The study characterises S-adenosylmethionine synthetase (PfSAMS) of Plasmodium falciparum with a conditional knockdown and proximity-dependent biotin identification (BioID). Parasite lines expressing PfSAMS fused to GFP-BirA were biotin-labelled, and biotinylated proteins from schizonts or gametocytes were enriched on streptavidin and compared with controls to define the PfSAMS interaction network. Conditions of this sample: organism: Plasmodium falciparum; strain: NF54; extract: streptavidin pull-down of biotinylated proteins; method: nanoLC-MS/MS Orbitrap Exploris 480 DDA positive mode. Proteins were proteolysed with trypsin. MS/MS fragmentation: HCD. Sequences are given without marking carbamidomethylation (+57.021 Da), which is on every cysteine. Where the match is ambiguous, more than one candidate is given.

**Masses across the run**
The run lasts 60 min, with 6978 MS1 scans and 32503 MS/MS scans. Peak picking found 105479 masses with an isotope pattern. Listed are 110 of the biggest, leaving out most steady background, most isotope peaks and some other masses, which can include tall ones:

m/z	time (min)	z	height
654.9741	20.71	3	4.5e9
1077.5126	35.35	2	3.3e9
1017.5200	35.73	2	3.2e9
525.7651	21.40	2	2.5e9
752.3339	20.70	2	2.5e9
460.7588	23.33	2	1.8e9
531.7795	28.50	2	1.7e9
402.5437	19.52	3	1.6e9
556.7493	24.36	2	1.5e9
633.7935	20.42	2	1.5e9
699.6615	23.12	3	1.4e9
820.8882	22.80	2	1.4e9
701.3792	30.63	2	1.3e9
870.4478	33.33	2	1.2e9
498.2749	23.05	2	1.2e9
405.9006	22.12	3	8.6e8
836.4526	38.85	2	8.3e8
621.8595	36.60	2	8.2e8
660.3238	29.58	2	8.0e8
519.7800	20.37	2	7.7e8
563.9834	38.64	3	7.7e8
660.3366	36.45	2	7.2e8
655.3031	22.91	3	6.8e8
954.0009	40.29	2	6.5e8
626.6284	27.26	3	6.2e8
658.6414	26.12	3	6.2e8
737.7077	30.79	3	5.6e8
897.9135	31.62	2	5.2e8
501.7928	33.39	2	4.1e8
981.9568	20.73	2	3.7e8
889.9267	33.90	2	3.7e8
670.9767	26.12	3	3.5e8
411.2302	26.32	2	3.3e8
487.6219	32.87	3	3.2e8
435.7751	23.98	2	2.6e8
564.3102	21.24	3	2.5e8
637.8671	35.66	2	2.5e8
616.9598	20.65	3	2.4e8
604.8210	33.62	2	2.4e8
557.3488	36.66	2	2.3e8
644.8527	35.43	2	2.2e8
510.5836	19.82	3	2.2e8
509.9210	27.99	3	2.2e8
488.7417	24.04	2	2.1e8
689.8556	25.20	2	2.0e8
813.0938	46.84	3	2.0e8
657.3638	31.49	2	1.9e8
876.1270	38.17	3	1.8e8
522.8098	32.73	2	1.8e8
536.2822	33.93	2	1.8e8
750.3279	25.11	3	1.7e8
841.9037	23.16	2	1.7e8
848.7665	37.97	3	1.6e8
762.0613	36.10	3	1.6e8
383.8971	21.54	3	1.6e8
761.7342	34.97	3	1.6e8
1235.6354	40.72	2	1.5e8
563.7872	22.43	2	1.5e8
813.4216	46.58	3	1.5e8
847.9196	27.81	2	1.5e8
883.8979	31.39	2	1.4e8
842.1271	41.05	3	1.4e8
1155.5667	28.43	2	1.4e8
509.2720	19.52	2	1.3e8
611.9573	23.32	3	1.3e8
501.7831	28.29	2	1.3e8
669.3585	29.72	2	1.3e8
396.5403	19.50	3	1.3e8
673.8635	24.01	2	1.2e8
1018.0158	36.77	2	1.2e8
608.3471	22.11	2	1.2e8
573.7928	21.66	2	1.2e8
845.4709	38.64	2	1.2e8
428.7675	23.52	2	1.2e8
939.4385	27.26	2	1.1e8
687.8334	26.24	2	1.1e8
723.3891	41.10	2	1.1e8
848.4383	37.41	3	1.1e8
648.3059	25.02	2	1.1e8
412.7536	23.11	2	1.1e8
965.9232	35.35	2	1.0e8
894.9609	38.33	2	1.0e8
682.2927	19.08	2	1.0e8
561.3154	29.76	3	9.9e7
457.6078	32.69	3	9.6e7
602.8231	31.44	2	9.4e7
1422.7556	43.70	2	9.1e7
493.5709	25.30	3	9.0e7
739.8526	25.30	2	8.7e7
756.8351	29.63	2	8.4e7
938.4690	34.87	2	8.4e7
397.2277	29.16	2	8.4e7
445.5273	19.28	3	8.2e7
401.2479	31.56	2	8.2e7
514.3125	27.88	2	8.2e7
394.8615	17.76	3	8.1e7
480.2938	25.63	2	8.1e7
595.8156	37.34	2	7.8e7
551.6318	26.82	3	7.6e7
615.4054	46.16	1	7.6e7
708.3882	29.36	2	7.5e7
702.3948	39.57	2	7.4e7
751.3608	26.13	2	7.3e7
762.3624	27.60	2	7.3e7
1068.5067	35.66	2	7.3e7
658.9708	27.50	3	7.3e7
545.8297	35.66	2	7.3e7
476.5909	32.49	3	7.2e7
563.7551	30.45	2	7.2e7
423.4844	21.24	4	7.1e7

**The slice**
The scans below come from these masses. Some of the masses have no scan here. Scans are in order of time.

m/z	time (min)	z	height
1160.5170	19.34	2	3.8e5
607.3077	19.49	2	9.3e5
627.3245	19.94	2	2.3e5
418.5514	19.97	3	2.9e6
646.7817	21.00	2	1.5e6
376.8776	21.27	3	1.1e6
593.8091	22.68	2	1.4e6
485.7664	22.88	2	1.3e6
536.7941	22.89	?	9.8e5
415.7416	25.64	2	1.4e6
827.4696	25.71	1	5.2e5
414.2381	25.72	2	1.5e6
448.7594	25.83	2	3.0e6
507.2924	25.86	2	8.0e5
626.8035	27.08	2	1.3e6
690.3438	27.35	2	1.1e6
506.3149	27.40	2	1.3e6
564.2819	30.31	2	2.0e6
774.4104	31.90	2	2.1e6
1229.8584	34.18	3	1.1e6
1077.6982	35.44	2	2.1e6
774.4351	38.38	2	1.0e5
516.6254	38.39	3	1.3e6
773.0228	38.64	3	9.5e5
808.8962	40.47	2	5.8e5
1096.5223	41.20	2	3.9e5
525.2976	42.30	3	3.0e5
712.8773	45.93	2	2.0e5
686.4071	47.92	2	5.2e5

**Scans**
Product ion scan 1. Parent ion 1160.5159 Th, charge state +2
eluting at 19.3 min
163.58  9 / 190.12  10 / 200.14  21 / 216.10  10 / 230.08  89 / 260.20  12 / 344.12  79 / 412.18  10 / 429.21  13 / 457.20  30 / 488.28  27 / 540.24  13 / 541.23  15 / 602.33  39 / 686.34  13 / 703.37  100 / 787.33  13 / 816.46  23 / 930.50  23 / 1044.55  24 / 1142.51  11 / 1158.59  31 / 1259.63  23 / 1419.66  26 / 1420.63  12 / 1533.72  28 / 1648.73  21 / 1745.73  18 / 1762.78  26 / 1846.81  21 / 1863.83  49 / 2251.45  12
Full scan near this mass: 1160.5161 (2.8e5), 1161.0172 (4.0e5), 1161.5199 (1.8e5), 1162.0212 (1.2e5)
Ion assignments: {"260.20": "y2", "488.28": "y4", "602.33": "y5", "703.37": "y6", "816.46": "y7", "930.50": "y8", "1044.55": "y9", "1158.59": "y10", "1259.63": "y11", "1419.66": "y12", "1533.72": "y13", "1648.73": "y14", "1762.78": "y15", "1863.83": "y16", "230.08": "b2", "344.12": "b3", "457.20": "b4", "787.33": "b7", "686.34": "y6-NH3", "1745.73": "y15-NH3", "1846.81": "y16-NH3", "540.24": "b5-H2O", "541.23": "b5-NH3", "429.21": "a4"}
Hits:
#1 NDNITNDNCTNNNITNNNIK: 99%

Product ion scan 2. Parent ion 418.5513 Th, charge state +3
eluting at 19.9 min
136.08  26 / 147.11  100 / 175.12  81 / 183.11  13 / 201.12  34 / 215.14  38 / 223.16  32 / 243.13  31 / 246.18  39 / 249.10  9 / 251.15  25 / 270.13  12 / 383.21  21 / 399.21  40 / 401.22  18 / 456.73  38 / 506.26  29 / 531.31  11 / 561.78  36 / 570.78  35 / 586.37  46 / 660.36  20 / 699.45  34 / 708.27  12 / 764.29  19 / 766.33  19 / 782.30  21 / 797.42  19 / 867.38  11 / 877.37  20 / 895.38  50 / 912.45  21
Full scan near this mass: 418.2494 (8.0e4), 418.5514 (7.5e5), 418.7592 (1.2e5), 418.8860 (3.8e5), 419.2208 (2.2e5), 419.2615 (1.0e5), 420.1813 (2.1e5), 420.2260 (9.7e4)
Ion assignments: {"147.11": "y1", "246.18": "y2", "531.31": "y5", "660.36": "y6", "797.42": "y7", "399.21": "y7++", "912.45": "y8", "456.73": "y8++", "506.26": "y9++", "570.78": "y10++", "243.13": "b2", "895.38": "b8", "561.78": "y10-H2O++", "877.37": "b8-H2O", "215.14": "a2", "867.38": "a8"}
Hits:
#1 IEVDHEDGIVK: 99%

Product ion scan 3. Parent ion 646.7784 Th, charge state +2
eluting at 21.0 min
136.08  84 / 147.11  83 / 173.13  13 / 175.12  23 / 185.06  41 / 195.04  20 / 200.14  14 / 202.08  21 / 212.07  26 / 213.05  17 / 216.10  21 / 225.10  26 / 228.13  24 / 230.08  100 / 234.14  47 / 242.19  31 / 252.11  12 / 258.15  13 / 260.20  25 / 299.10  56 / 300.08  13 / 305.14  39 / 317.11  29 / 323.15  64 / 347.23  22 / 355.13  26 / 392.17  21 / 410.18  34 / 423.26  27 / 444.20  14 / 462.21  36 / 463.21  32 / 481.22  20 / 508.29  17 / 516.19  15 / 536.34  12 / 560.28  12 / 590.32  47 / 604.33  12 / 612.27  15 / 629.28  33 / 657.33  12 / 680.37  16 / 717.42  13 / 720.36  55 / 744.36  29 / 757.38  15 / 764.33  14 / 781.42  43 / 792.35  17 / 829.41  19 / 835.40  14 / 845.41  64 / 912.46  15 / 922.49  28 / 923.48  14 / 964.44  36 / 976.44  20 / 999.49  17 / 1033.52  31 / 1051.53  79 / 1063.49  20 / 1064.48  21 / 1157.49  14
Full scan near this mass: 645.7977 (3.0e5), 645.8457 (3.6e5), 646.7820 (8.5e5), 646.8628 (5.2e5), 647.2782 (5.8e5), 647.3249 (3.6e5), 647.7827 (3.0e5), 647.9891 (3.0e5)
Ion assignments: {"147.11": "y1", "234.14": "y2", "347.23": "y3", "657.33": "y5", "744.36": "y6", "845.41": "y7", "976.44": "y8", "1063.49": "y9", "230.08": "b2", "317.11": "b3", "912.46": "y8-CH4SO", "999.49": "y9-CH4SO", "212.07": "b2-H2O", "213.05": "b2-NH3", "299.10": "b3-H2O", "300.08": "b3-NH3", "202.08": "a2", "136.08": "imm(Y)", "1064.48": "y9 iso1"}
Hits:
#1 DNSMTSYM[+15.9949]LSK: 99%
Probable second peptide in the scan: LKEEQEIYIK (2+, m/z 646.86): b2 242.19, y2 260.20, y3 423.26, y4 536.34, b6 757.38, y7 922.49, b8 1033.52, y8 1051.53

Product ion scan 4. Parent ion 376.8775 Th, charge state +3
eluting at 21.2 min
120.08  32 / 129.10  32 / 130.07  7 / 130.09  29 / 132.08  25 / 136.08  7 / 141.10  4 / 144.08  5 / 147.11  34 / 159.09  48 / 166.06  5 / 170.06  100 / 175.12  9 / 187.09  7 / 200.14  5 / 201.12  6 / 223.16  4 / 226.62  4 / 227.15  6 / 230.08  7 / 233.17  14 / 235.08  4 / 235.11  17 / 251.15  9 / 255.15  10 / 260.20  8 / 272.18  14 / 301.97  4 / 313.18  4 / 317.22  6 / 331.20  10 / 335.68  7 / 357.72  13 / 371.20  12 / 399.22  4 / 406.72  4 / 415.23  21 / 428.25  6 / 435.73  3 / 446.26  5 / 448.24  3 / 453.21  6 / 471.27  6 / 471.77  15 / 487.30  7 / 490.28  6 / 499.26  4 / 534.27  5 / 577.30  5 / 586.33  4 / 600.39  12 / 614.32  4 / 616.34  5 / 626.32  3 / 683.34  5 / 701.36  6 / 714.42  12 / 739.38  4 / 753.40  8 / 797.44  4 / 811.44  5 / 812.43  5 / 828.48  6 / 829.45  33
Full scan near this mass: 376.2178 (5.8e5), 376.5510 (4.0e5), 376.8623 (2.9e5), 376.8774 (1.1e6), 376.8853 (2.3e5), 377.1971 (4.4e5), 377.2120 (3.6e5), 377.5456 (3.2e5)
Ion assignments: {"147.11": "y1", "331.20": "y3", "487.30": "y4", "600.39": "y5", "714.42": "y6", "357.72": "y6++", "829.45": "y7", "415.23": "y7++", "471.77": "y8++", "448.24": "b7++", "129.10": "y1-H2O", "130.09": "y1-NH3", "811.44": "y7-H2O", "812.43": "y7-NH3", "406.72": "y7-NH3++", "272.18": "a2", "371.20": "precursor-NH3+++", "499.26": "int. N[+0.9840]NLR", "159.09": "imm(W)"}
Hits:
#1 WIN[+0.9840]NLRPSK: 99%

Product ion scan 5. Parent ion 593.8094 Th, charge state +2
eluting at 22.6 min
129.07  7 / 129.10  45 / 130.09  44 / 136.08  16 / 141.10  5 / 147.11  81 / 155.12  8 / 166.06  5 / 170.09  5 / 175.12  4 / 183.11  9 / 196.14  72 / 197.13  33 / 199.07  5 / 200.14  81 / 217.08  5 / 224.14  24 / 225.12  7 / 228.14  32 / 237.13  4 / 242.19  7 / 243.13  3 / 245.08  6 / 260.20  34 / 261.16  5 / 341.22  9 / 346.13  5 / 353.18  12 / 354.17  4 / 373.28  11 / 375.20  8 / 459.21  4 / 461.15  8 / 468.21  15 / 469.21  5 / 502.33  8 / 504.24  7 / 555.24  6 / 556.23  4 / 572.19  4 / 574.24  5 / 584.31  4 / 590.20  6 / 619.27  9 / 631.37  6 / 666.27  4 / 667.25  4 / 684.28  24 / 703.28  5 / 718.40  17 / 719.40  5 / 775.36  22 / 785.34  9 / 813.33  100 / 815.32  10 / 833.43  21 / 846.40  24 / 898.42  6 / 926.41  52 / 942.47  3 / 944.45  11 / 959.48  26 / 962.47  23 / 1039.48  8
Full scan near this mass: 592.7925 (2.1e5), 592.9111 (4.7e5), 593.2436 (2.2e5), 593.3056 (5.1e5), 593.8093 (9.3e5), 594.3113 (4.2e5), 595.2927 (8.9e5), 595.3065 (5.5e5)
Ion assignments: {"147.11": "y1", "261.16": "y2", "375.20": "y3", "504.24": "y4", "619.27": "y5", "775.36": "y7", "846.40": "y8", "959.48": "y9", "228.14": "b2", "341.22": "b3", "129.10": "y1-H2O", "130.09": "y1-NH3", "200.14": "a2"}
Hits:
#1 NILAGVDENNK: 99%

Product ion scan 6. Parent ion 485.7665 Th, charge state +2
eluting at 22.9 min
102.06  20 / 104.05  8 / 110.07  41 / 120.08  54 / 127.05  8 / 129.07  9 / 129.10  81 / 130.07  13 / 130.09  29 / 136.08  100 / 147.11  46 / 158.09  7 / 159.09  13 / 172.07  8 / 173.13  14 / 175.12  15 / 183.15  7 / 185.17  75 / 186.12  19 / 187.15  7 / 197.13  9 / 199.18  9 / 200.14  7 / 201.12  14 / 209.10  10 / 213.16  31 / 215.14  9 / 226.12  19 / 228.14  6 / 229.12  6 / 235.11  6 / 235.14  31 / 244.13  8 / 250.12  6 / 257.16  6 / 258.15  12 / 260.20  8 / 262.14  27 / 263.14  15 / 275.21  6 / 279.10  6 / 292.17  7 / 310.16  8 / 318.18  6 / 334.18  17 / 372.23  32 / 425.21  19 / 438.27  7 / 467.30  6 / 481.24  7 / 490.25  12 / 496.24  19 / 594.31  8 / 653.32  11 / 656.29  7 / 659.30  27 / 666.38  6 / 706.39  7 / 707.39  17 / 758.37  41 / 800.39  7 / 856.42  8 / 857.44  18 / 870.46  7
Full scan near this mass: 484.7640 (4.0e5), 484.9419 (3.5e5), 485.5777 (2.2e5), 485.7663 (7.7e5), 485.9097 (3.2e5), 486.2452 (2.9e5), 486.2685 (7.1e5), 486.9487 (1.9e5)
Ion assignments: {"147.11": "y1", "262.14": "y2", "425.21": "y3", "496.24": "y4", "659.30": "y5", "758.37": "y6", "857.44": "y7", "213.16": "b2", "129.10": "y1-H2O", "130.09": "y1-NH3", "244.13": "y2-H2O", "185.17": "a2", "334.18": "int. VYA", "136.08": "imm(Y)"}
Hits:
#1 IVVYAYDK: 99%

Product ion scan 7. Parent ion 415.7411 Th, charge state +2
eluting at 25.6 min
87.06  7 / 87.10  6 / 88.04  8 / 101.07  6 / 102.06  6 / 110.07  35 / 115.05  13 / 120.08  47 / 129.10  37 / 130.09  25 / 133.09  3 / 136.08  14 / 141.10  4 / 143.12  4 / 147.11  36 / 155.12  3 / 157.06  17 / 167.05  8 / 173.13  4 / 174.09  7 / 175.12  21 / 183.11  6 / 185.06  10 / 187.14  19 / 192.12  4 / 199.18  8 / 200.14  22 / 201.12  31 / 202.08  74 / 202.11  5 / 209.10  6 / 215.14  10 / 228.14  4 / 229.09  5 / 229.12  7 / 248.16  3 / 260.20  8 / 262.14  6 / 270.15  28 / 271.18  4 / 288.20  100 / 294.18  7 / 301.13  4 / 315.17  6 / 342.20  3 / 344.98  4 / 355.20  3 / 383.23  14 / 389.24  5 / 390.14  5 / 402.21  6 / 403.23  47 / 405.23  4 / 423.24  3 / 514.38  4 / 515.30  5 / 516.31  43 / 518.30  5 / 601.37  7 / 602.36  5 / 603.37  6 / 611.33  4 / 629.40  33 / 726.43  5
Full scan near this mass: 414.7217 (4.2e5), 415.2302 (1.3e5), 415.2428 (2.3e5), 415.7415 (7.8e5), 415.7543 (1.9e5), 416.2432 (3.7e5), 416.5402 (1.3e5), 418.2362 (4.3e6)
Ion assignments: {"175.12": "y1", "288.20": "y2", "403.23": "y3", "516.31": "y4", "629.40": "y5", "202.08": "b2", "315.17": "b3", "271.18": "y2-NH3", "185.06": "b2-NH3", "174.09": "a2", "342.20": "int. IID", "87.06": "imm(N)", "88.04": "imm(D)"}
Hits:
#1 SNIIDLR: 98%

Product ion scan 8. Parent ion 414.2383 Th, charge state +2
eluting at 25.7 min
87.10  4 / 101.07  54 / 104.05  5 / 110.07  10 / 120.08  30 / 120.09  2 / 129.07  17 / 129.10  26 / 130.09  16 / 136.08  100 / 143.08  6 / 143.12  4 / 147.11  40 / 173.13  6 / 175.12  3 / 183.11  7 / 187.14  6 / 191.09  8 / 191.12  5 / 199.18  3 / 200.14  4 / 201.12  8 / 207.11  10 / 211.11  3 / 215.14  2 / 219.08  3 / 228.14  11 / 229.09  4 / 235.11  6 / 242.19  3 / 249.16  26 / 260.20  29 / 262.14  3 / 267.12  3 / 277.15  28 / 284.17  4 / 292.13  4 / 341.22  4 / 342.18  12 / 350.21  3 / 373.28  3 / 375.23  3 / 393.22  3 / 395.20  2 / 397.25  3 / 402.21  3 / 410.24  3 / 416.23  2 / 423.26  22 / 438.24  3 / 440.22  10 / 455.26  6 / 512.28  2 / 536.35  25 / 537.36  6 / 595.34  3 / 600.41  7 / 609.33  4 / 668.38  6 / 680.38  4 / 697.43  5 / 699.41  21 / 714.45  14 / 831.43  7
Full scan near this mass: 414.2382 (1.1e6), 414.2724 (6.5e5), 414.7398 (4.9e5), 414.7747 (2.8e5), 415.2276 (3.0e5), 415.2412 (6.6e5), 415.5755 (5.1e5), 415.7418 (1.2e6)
Ion assignments: {"147.11": "y1", "260.20": "y2", "423.26": "y3", "536.35": "y4", "699.41": "y5", "350.21": "y5++", "129.07": "b2", "292.13": "b3", "129.10": "y1-H2O", "130.09": "y1-NH3", "242.19": "y2-H2O", "101.07": "a2", "207.11": "int. AY-CO", "235.11": "int. AY", "249.16": "int. YL-CO", "277.15": "int. YL", "440.22": "int. YLY", "136.08": "imm(Y)"}
Hits:
#1 GAYLYLK: 98%

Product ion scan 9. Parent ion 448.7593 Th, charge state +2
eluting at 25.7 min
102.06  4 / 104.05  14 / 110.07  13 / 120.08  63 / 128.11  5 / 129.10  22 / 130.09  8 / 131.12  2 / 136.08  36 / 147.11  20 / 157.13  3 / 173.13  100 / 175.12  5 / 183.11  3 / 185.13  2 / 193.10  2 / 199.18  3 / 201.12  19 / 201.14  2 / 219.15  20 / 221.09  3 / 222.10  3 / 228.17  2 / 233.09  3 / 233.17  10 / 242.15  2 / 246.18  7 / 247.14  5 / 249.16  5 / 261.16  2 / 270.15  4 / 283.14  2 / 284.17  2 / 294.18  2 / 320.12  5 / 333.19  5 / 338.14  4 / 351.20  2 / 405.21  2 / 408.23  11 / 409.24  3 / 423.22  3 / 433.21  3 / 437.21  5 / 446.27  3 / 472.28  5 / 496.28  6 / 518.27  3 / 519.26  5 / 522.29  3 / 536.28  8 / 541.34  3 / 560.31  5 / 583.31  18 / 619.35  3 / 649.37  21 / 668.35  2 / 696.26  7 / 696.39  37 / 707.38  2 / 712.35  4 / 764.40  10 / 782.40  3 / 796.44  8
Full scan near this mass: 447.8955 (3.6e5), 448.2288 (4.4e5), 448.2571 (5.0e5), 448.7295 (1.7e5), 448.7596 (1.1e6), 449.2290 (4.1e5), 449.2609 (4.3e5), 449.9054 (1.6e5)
Ion assignments: {"147.11": "y1", "246.18": "y2", "409.24": "y3", "496.28": "y4", "583.31": "y5", "696.39": "y6", "201.12": "b2", "129.10": "y1-H2O", "130.09": "y1-NH3", "228.17": "y2-H2O", "183.11": "b2-H2O", "173.13": "a2", "320.12": "int. SSY-H2O", "338.14": "int. SSY", "437.21": "int. SSYV", "136.08": "imm(Y)"}
Hits:
#1 SIISSYVK: 99%

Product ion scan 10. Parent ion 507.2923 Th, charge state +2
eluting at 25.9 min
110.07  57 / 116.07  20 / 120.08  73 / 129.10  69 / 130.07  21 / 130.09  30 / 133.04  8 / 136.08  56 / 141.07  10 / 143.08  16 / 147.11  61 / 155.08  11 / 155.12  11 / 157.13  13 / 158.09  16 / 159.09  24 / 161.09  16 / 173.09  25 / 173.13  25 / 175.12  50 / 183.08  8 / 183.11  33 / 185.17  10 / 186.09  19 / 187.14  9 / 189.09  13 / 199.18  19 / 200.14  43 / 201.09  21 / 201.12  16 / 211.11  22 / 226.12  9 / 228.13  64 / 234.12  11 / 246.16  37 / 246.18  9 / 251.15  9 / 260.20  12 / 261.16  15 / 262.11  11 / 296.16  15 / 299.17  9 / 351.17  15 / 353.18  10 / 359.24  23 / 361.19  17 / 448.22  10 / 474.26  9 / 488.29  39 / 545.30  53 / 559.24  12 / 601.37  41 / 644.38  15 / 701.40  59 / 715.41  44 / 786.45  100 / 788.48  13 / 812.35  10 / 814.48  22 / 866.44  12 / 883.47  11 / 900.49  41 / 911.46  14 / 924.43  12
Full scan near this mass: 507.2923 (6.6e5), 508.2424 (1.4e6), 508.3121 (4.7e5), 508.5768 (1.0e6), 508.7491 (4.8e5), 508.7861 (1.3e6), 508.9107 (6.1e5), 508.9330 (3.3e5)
Ion assignments: {"175.12": "y1", "359.24": "y3", "488.29": "y4", "601.37": "y5", "715.41": "y6", "786.45": "y7", "900.49": "y8", "228.13": "b2", "299.17": "b3", "158.09": "y1-NH3", "883.47": "y8-NH3", "211.11": "b2-NH3", "200.14": "a2"}
Hits:
#1 LNANLEALR: 99%

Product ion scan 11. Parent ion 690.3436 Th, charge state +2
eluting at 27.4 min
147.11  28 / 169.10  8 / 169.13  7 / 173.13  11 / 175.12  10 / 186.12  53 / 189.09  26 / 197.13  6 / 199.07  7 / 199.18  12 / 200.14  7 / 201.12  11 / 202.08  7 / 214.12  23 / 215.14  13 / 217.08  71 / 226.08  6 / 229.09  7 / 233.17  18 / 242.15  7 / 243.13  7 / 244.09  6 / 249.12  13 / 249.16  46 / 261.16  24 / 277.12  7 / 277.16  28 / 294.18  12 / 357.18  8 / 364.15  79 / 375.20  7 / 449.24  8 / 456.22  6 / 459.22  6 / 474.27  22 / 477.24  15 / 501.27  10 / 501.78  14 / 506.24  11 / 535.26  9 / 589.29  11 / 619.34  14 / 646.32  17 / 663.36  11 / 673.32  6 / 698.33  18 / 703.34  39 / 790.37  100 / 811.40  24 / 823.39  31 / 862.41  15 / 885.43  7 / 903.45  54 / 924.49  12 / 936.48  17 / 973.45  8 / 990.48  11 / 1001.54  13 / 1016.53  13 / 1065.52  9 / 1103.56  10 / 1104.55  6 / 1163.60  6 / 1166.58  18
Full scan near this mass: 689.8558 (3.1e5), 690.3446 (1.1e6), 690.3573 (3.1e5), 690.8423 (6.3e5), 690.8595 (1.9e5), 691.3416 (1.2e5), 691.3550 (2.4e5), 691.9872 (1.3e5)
Ion assignments: {"175.12": "y1", "663.36": "y5", "823.39": "y6", "936.48": "y7", "1065.52": "y8", "201.12": "b2", "173.13": "a2"}
Hits:
#1 LSNELCQFNVR: 90%

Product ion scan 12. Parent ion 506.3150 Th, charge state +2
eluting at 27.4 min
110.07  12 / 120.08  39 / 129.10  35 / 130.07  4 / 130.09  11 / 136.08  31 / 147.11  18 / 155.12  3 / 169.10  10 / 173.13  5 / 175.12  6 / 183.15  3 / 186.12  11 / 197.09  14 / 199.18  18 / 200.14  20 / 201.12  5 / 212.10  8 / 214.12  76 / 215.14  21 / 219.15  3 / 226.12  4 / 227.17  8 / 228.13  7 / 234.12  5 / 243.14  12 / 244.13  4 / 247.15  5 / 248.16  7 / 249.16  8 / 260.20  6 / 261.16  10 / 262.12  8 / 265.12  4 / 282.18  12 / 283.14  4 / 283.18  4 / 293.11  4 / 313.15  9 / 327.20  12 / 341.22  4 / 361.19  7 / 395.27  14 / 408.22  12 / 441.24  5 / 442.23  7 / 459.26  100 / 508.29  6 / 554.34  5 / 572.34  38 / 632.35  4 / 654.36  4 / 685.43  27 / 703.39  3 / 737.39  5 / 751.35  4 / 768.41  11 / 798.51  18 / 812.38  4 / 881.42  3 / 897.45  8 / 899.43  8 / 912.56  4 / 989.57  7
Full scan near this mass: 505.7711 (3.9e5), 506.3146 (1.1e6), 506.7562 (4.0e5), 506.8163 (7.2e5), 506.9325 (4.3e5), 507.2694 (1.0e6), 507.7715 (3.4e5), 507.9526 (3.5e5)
Ion assignments: {"147.11": "y1", "248.16": "y2", "459.26": "y4", "572.34": "y5", "685.43": "y6", "798.51": "y7", "912.56": "y8", "214.12": "b2", "327.20": "b3", "129.10": "y1-H2O", "130.09": "y1-NH3", "441.24": "y4-H2O", "442.23": "y4-NH3", "554.34": "y5-H2O", "197.09": "b2-NH3", "186.12": "a2", "199.18": "int. II-CO", "200.14": "int. NI-CO", "212.10": "int. PN", "227.17": "int. II", "228.13": "int. NI", "313.15": "int. PNT", "341.22": "int. NII"}
Hits:
#1 VNIIIPNTK: 99%

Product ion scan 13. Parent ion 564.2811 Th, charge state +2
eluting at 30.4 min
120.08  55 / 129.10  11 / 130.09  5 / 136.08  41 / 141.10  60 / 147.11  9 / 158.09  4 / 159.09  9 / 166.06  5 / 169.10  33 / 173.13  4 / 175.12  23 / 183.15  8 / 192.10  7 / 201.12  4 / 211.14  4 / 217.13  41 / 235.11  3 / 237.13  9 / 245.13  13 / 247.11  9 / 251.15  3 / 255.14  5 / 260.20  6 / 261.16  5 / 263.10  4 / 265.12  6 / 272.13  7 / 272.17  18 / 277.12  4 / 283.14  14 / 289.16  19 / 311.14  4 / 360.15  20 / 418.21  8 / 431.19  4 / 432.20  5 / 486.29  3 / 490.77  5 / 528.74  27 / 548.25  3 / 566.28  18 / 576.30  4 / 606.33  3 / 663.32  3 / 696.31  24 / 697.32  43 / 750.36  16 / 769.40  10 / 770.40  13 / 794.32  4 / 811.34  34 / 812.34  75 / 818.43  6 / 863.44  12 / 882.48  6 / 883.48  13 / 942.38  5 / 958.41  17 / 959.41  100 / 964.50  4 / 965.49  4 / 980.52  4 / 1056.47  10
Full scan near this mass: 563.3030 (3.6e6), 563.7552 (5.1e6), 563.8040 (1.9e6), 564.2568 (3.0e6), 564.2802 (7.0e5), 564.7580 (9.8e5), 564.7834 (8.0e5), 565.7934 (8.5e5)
Ion assignments: {"175.12": "y1", "272.17": "y2", "750.36": "y5", "863.44": "y6", "964.50": "y7", "265.12": "b2", "158.09": "y1-NH3", "255.14": "y2-NH3", "247.11": "b2-H2O", "237.13": "a2", "136.08": "imm(Y)", "159.09": "imm(W)"}
Hits:
#1 YTLWYEPR: 99%
Probable second peptide in the scan: APFDMFENR (2+, m/z 563.76): b2 169.10, y2 289.16, y3 418.21, b4 431.19, y5 696.31, y6 811.34, y7 958.41

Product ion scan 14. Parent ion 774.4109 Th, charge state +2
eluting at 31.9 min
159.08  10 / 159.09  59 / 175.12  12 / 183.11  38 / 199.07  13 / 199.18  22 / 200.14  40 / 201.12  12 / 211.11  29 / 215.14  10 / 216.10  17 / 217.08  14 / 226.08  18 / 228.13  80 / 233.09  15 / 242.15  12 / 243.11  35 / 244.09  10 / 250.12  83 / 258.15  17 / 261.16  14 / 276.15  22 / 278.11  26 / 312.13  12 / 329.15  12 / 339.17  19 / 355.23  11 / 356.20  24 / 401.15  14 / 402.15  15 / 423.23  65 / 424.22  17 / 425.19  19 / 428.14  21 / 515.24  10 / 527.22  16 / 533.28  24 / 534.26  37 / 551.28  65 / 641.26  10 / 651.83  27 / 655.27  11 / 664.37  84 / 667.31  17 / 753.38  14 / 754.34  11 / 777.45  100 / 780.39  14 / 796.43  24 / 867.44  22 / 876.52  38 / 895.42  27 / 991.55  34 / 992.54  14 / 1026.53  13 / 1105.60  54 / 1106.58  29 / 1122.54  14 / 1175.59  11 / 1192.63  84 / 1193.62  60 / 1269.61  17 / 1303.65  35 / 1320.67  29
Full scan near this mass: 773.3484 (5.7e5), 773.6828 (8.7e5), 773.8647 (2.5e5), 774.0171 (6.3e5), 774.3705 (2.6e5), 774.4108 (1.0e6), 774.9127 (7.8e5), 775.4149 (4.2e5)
Ion assignments: {"276.15": "y2", "423.23": "y3", "551.28": "y4", "664.37": "y5", "777.45": "y6", "876.52": "y7", "991.55": "y8", "1105.60": "y9", "1192.63": "y10", "1320.67": "y11", "228.13": "b2", "356.20": "b3", "258.15": "y2-H2O", "533.28": "y4-H2O", "534.26": "y4-NH3", "1175.59": "y10-NH3", "1303.65": "y11-NH3", "651.83": "y11-H2O++", "211.11": "b2-NH3", "339.17": "b3-NH3", "655.27": "b6-NH3", "754.34": "b7-NH3", "200.14": "a2", "216.10": "int. QS", "242.15": "int. LQ", "243.11": "int. NQ", "329.15": "int. NDV", "355.23": "int. LLQ"}
Hits:
#1 LNQSNDVLLQFEK: 99%

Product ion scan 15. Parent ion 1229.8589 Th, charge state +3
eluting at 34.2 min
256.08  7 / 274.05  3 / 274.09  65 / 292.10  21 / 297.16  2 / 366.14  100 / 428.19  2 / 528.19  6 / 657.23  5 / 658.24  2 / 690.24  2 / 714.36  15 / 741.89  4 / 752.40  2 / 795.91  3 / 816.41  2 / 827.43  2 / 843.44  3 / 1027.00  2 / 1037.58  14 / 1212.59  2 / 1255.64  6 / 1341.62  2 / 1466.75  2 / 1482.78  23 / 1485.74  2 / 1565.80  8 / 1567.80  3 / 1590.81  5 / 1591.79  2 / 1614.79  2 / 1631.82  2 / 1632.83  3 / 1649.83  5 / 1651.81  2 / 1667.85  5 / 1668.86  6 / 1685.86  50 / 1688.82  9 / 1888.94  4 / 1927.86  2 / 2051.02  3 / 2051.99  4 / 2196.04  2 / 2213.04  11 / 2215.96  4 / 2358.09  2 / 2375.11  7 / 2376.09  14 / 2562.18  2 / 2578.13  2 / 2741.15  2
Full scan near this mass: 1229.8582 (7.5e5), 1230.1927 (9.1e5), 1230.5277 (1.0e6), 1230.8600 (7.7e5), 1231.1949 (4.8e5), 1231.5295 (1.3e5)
Ion assignments: nothing assigned
Hits: no peptide assigned

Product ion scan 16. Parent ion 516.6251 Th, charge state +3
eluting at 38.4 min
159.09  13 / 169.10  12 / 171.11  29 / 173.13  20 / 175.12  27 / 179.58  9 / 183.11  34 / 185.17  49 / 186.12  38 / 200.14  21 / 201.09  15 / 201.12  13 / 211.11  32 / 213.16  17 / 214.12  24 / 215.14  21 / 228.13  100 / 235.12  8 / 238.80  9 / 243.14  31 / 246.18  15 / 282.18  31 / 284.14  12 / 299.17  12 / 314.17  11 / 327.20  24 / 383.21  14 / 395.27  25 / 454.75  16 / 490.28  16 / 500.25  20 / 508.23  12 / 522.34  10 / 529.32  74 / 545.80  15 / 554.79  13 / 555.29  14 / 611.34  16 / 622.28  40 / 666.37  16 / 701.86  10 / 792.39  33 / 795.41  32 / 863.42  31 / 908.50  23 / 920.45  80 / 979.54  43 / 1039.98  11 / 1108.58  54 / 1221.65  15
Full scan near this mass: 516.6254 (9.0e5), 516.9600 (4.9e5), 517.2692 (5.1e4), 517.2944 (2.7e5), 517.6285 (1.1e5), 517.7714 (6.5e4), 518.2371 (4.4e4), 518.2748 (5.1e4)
Ion assignments: {"246.18": "y2", "529.32": "y4", "666.37": "y5", "795.41": "y6", "908.50": "y7", "454.75": "y7++", "979.54": "y8", "490.28": "y8++", "1108.58": "y9", "554.79": "y9++", "1221.65": "y10", "611.34": "y10++", "228.13": "b2", "327.20": "b3", "545.80": "y9-H2O++", "211.11": "b2-NH3", "200.14": "a2", "185.17": "int. VI-CO", "186.12": "int. NV-CO", "201.09": "int. EA", "213.16": "int. VI", "214.12": "int. NV", "215.14": "int. IE-CO", "235.12": "int. HP", "243.14": "int. IE", "284.14": "int. PW", "314.17": "int. IEA", "159.09": "imm(W)", "555.29": "y9++ iso1"}
Hits:
#1 LNVIEAIEHPWVK: 99%

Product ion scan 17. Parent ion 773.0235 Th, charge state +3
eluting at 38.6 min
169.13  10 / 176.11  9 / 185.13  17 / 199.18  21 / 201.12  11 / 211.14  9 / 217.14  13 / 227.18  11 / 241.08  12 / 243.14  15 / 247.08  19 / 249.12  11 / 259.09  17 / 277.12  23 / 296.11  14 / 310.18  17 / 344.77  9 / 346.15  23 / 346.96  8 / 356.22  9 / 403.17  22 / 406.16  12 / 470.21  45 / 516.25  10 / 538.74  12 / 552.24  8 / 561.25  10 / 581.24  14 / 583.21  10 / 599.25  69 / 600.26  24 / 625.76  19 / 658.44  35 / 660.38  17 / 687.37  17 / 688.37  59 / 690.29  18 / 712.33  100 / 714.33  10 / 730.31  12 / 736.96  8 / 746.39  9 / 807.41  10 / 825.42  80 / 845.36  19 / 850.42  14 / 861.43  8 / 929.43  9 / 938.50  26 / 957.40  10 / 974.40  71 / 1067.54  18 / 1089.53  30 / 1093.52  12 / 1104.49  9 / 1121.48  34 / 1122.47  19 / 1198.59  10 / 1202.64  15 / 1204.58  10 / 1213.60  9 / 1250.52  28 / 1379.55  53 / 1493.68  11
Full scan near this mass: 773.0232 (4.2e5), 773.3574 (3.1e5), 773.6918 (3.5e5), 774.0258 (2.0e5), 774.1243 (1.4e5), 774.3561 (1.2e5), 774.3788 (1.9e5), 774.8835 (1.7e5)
Ion assignments: {"310.18": "y2", "470.21": "y3", "599.25": "y4", "712.33": "y5", "825.42": "y6", "938.50": "y7", "1067.54": "y8", "845.36": "b7", "974.40": "b8", "1121.48": "b9", "561.25": "b9++", "1250.52": "b10", "625.76": "b10++", "1379.55": "b11", "690.29": "b11++", "581.24": "y4-H2O", "807.41": "y6-H2O", "957.40": "b8-NH3", "552.24": "b9-H2O++", "217.14": "a2", "199.18": "int. IL-CO", "227.18": "int. IL", "241.08": "int. EE-H2O", "243.14": "int. EI", "249.12": "int. EF-CO", "259.09": "int. EE", "277.12": "int. EF", "356.22": "int. EIL", "403.17": "int. LEC", "406.16": "int. EFE", "516.25": "int. LLEC"}
Hits:
#1 LMFHNSDEFEEILLECYK: 99%

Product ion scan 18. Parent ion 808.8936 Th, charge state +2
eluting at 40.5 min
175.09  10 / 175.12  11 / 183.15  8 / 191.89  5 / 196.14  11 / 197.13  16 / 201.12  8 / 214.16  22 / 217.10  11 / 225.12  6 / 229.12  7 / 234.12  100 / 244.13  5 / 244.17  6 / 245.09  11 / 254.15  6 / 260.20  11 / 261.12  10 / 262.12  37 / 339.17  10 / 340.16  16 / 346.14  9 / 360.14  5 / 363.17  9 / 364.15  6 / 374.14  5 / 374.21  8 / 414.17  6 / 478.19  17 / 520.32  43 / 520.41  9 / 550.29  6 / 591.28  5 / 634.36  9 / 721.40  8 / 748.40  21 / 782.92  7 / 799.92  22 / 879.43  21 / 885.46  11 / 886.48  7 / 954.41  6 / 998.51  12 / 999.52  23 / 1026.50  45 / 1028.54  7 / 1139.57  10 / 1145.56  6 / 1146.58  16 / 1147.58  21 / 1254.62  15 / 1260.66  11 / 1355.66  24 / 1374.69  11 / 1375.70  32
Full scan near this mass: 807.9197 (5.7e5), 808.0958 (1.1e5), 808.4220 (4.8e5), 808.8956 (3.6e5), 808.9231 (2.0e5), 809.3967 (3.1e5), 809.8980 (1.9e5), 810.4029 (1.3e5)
Ion assignments: {"260.20": "y2", "520.32": "y4", "634.36": "y5", "748.40": "y6", "879.43": "y7", "1026.50": "y8", "1139.57": "y9", "1254.62": "y10", "1355.66": "y11", "262.12": "b2", "363.17": "b3", "478.19": "b4", "591.28": "b5", "245.09": "b2-NH3", "346.14": "b3-NH3", "234.12": "a2", "201.12": "int. DI-CO", "229.12": "int. DI", "261.12": "int. PY", "360.14": "int. MNN", "364.15": "int. FTD", "374.21": "int. PYL"}
Hits:
#1 NFTDIFMNNPYLK: 99%

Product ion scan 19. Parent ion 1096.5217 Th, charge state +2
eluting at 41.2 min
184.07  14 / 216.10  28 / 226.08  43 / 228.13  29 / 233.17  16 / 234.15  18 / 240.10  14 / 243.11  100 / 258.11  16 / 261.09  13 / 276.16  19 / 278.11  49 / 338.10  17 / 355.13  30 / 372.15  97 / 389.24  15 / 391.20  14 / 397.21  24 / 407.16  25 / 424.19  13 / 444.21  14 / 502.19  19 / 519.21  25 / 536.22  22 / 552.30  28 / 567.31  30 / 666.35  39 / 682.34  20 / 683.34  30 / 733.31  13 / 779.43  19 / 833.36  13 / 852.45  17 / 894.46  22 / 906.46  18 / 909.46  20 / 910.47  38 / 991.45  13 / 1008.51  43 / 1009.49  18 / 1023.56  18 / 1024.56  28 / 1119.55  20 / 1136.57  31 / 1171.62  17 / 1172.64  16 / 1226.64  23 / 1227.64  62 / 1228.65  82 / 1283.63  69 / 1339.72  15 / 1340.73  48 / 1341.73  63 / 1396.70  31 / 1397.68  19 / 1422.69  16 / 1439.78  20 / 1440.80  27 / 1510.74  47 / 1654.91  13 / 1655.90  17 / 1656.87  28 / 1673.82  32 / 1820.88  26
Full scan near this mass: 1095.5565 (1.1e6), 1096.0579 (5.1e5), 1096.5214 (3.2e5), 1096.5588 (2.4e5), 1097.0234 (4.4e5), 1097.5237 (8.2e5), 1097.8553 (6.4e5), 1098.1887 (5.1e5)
Ion assignments: {"276.16": "y2", "389.24": "y3", "552.30": "y4", "666.35": "y5", "779.43": "y6", "894.46": "y7", "1008.51": "y8", "1136.57": "y9", "1283.63": "y10", "1396.70": "y11", "1510.74": "y12", "1673.82": "y13", "1820.88": "y14", "243.11": "b2", "372.15": "b3", "519.21": "b4", "1119.55": "y9-NH3", "226.08": "b2-NH3", "355.13": "b3-NH3", "502.19": "b4-NH3", "228.13": "int. NL", "240.10": "int. QE-H2O", "258.11": "int. QE", "278.11": "int. YN"}
Hits:
#1 NQEFYNLFQNDLNYLEK: 99%

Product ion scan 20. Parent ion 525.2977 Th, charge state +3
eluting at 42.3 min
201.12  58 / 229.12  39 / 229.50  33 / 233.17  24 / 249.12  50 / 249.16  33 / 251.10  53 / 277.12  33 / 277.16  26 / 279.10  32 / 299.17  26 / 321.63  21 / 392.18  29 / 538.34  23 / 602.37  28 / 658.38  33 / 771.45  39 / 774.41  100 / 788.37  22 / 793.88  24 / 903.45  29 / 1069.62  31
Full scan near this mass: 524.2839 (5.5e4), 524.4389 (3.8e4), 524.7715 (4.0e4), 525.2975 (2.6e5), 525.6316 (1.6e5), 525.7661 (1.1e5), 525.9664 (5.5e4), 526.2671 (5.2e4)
Ion assignments: {"771.45": "y6", "1069.62": "y9", "229.12": "b2", "392.18": "b3", "201.12": "a2", "299.17": "int. LAN"}
Hits:
#1 IDYLANILFHLNK: 90%

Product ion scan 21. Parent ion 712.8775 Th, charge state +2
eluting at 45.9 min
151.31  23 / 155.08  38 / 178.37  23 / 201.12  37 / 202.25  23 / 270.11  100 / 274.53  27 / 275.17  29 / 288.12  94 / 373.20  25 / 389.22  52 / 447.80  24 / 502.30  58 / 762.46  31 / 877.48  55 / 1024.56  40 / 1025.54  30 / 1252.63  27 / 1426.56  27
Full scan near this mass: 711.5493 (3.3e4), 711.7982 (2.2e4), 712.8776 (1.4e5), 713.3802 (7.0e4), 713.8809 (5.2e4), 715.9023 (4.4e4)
Ion assignments: {"275.17": "y3", "389.22": "y4", "502.30": "y5", "762.46": "y7", "877.48": "y8", "1024.56": "y9", "1252.63": "y11", "288.12": "b3", "155.08": "b2-H2O", "270.11": "b3-H2O"}
Hits:
#1 ATDLFDFILNAGK: 99%

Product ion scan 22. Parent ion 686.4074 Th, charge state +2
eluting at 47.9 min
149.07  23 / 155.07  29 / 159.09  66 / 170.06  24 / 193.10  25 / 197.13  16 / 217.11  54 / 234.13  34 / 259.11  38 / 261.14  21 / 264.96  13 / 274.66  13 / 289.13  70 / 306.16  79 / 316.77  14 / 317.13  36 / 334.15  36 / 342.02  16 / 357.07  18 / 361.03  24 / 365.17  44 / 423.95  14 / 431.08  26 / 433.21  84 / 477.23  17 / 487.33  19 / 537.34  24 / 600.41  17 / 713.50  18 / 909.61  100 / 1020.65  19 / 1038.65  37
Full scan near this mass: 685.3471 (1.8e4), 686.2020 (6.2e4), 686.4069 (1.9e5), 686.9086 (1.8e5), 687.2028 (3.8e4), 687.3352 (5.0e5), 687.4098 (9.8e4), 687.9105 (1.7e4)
Ion assignments: {"487.33": "y4", "600.41": "y5", "713.50": "y6", "909.61": "y8", "1038.65": "y9", "334.15": "b2", "1020.65": "y9-H2O", "306.16": "a2", "537.34": "int. PVLLN", "159.09": "imm(W)"}
Hits:
#1 WFEPVLLNLLK: 99%

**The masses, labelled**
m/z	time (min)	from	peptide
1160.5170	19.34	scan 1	NDNITNDNCTNNNITNNNIK
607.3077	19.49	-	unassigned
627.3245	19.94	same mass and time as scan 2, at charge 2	IEVDHEDGIVK
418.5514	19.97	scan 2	IEVDHEDGIVK
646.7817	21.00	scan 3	DNSMTSYM[+15.9949]LSK
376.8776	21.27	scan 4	WIN[+0.9840]NLRPSK
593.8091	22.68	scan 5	NILAGVDENNK
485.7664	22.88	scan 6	IVVYAYDK
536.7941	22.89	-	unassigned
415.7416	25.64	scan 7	SNIIDLR
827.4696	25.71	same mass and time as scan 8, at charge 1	GAYLYLK
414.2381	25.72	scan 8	GAYLYLK
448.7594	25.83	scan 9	SIISSYVK
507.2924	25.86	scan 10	LNANLEALR
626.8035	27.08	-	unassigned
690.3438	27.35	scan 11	LSNELCQFNVR
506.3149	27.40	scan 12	VNIIIPNTK
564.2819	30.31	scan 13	YTLWYEPR
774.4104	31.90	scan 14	LNQSNDVLLQFEK
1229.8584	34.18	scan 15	unassigned
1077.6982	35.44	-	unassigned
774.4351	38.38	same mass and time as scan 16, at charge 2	LNVIEAIEHPWVK
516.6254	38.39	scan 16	LNVIEAIEHPWVK
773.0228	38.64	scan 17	LMFHNSDEFEEILLECYK
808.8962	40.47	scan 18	NFTDIFMNNPYLK
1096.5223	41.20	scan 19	NQEFYNLFQNDLNYLEK
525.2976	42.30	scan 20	IDYLANILFHLNK
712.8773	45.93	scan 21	ATDLFDFILNAGK
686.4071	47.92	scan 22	WFEPVLLNLLK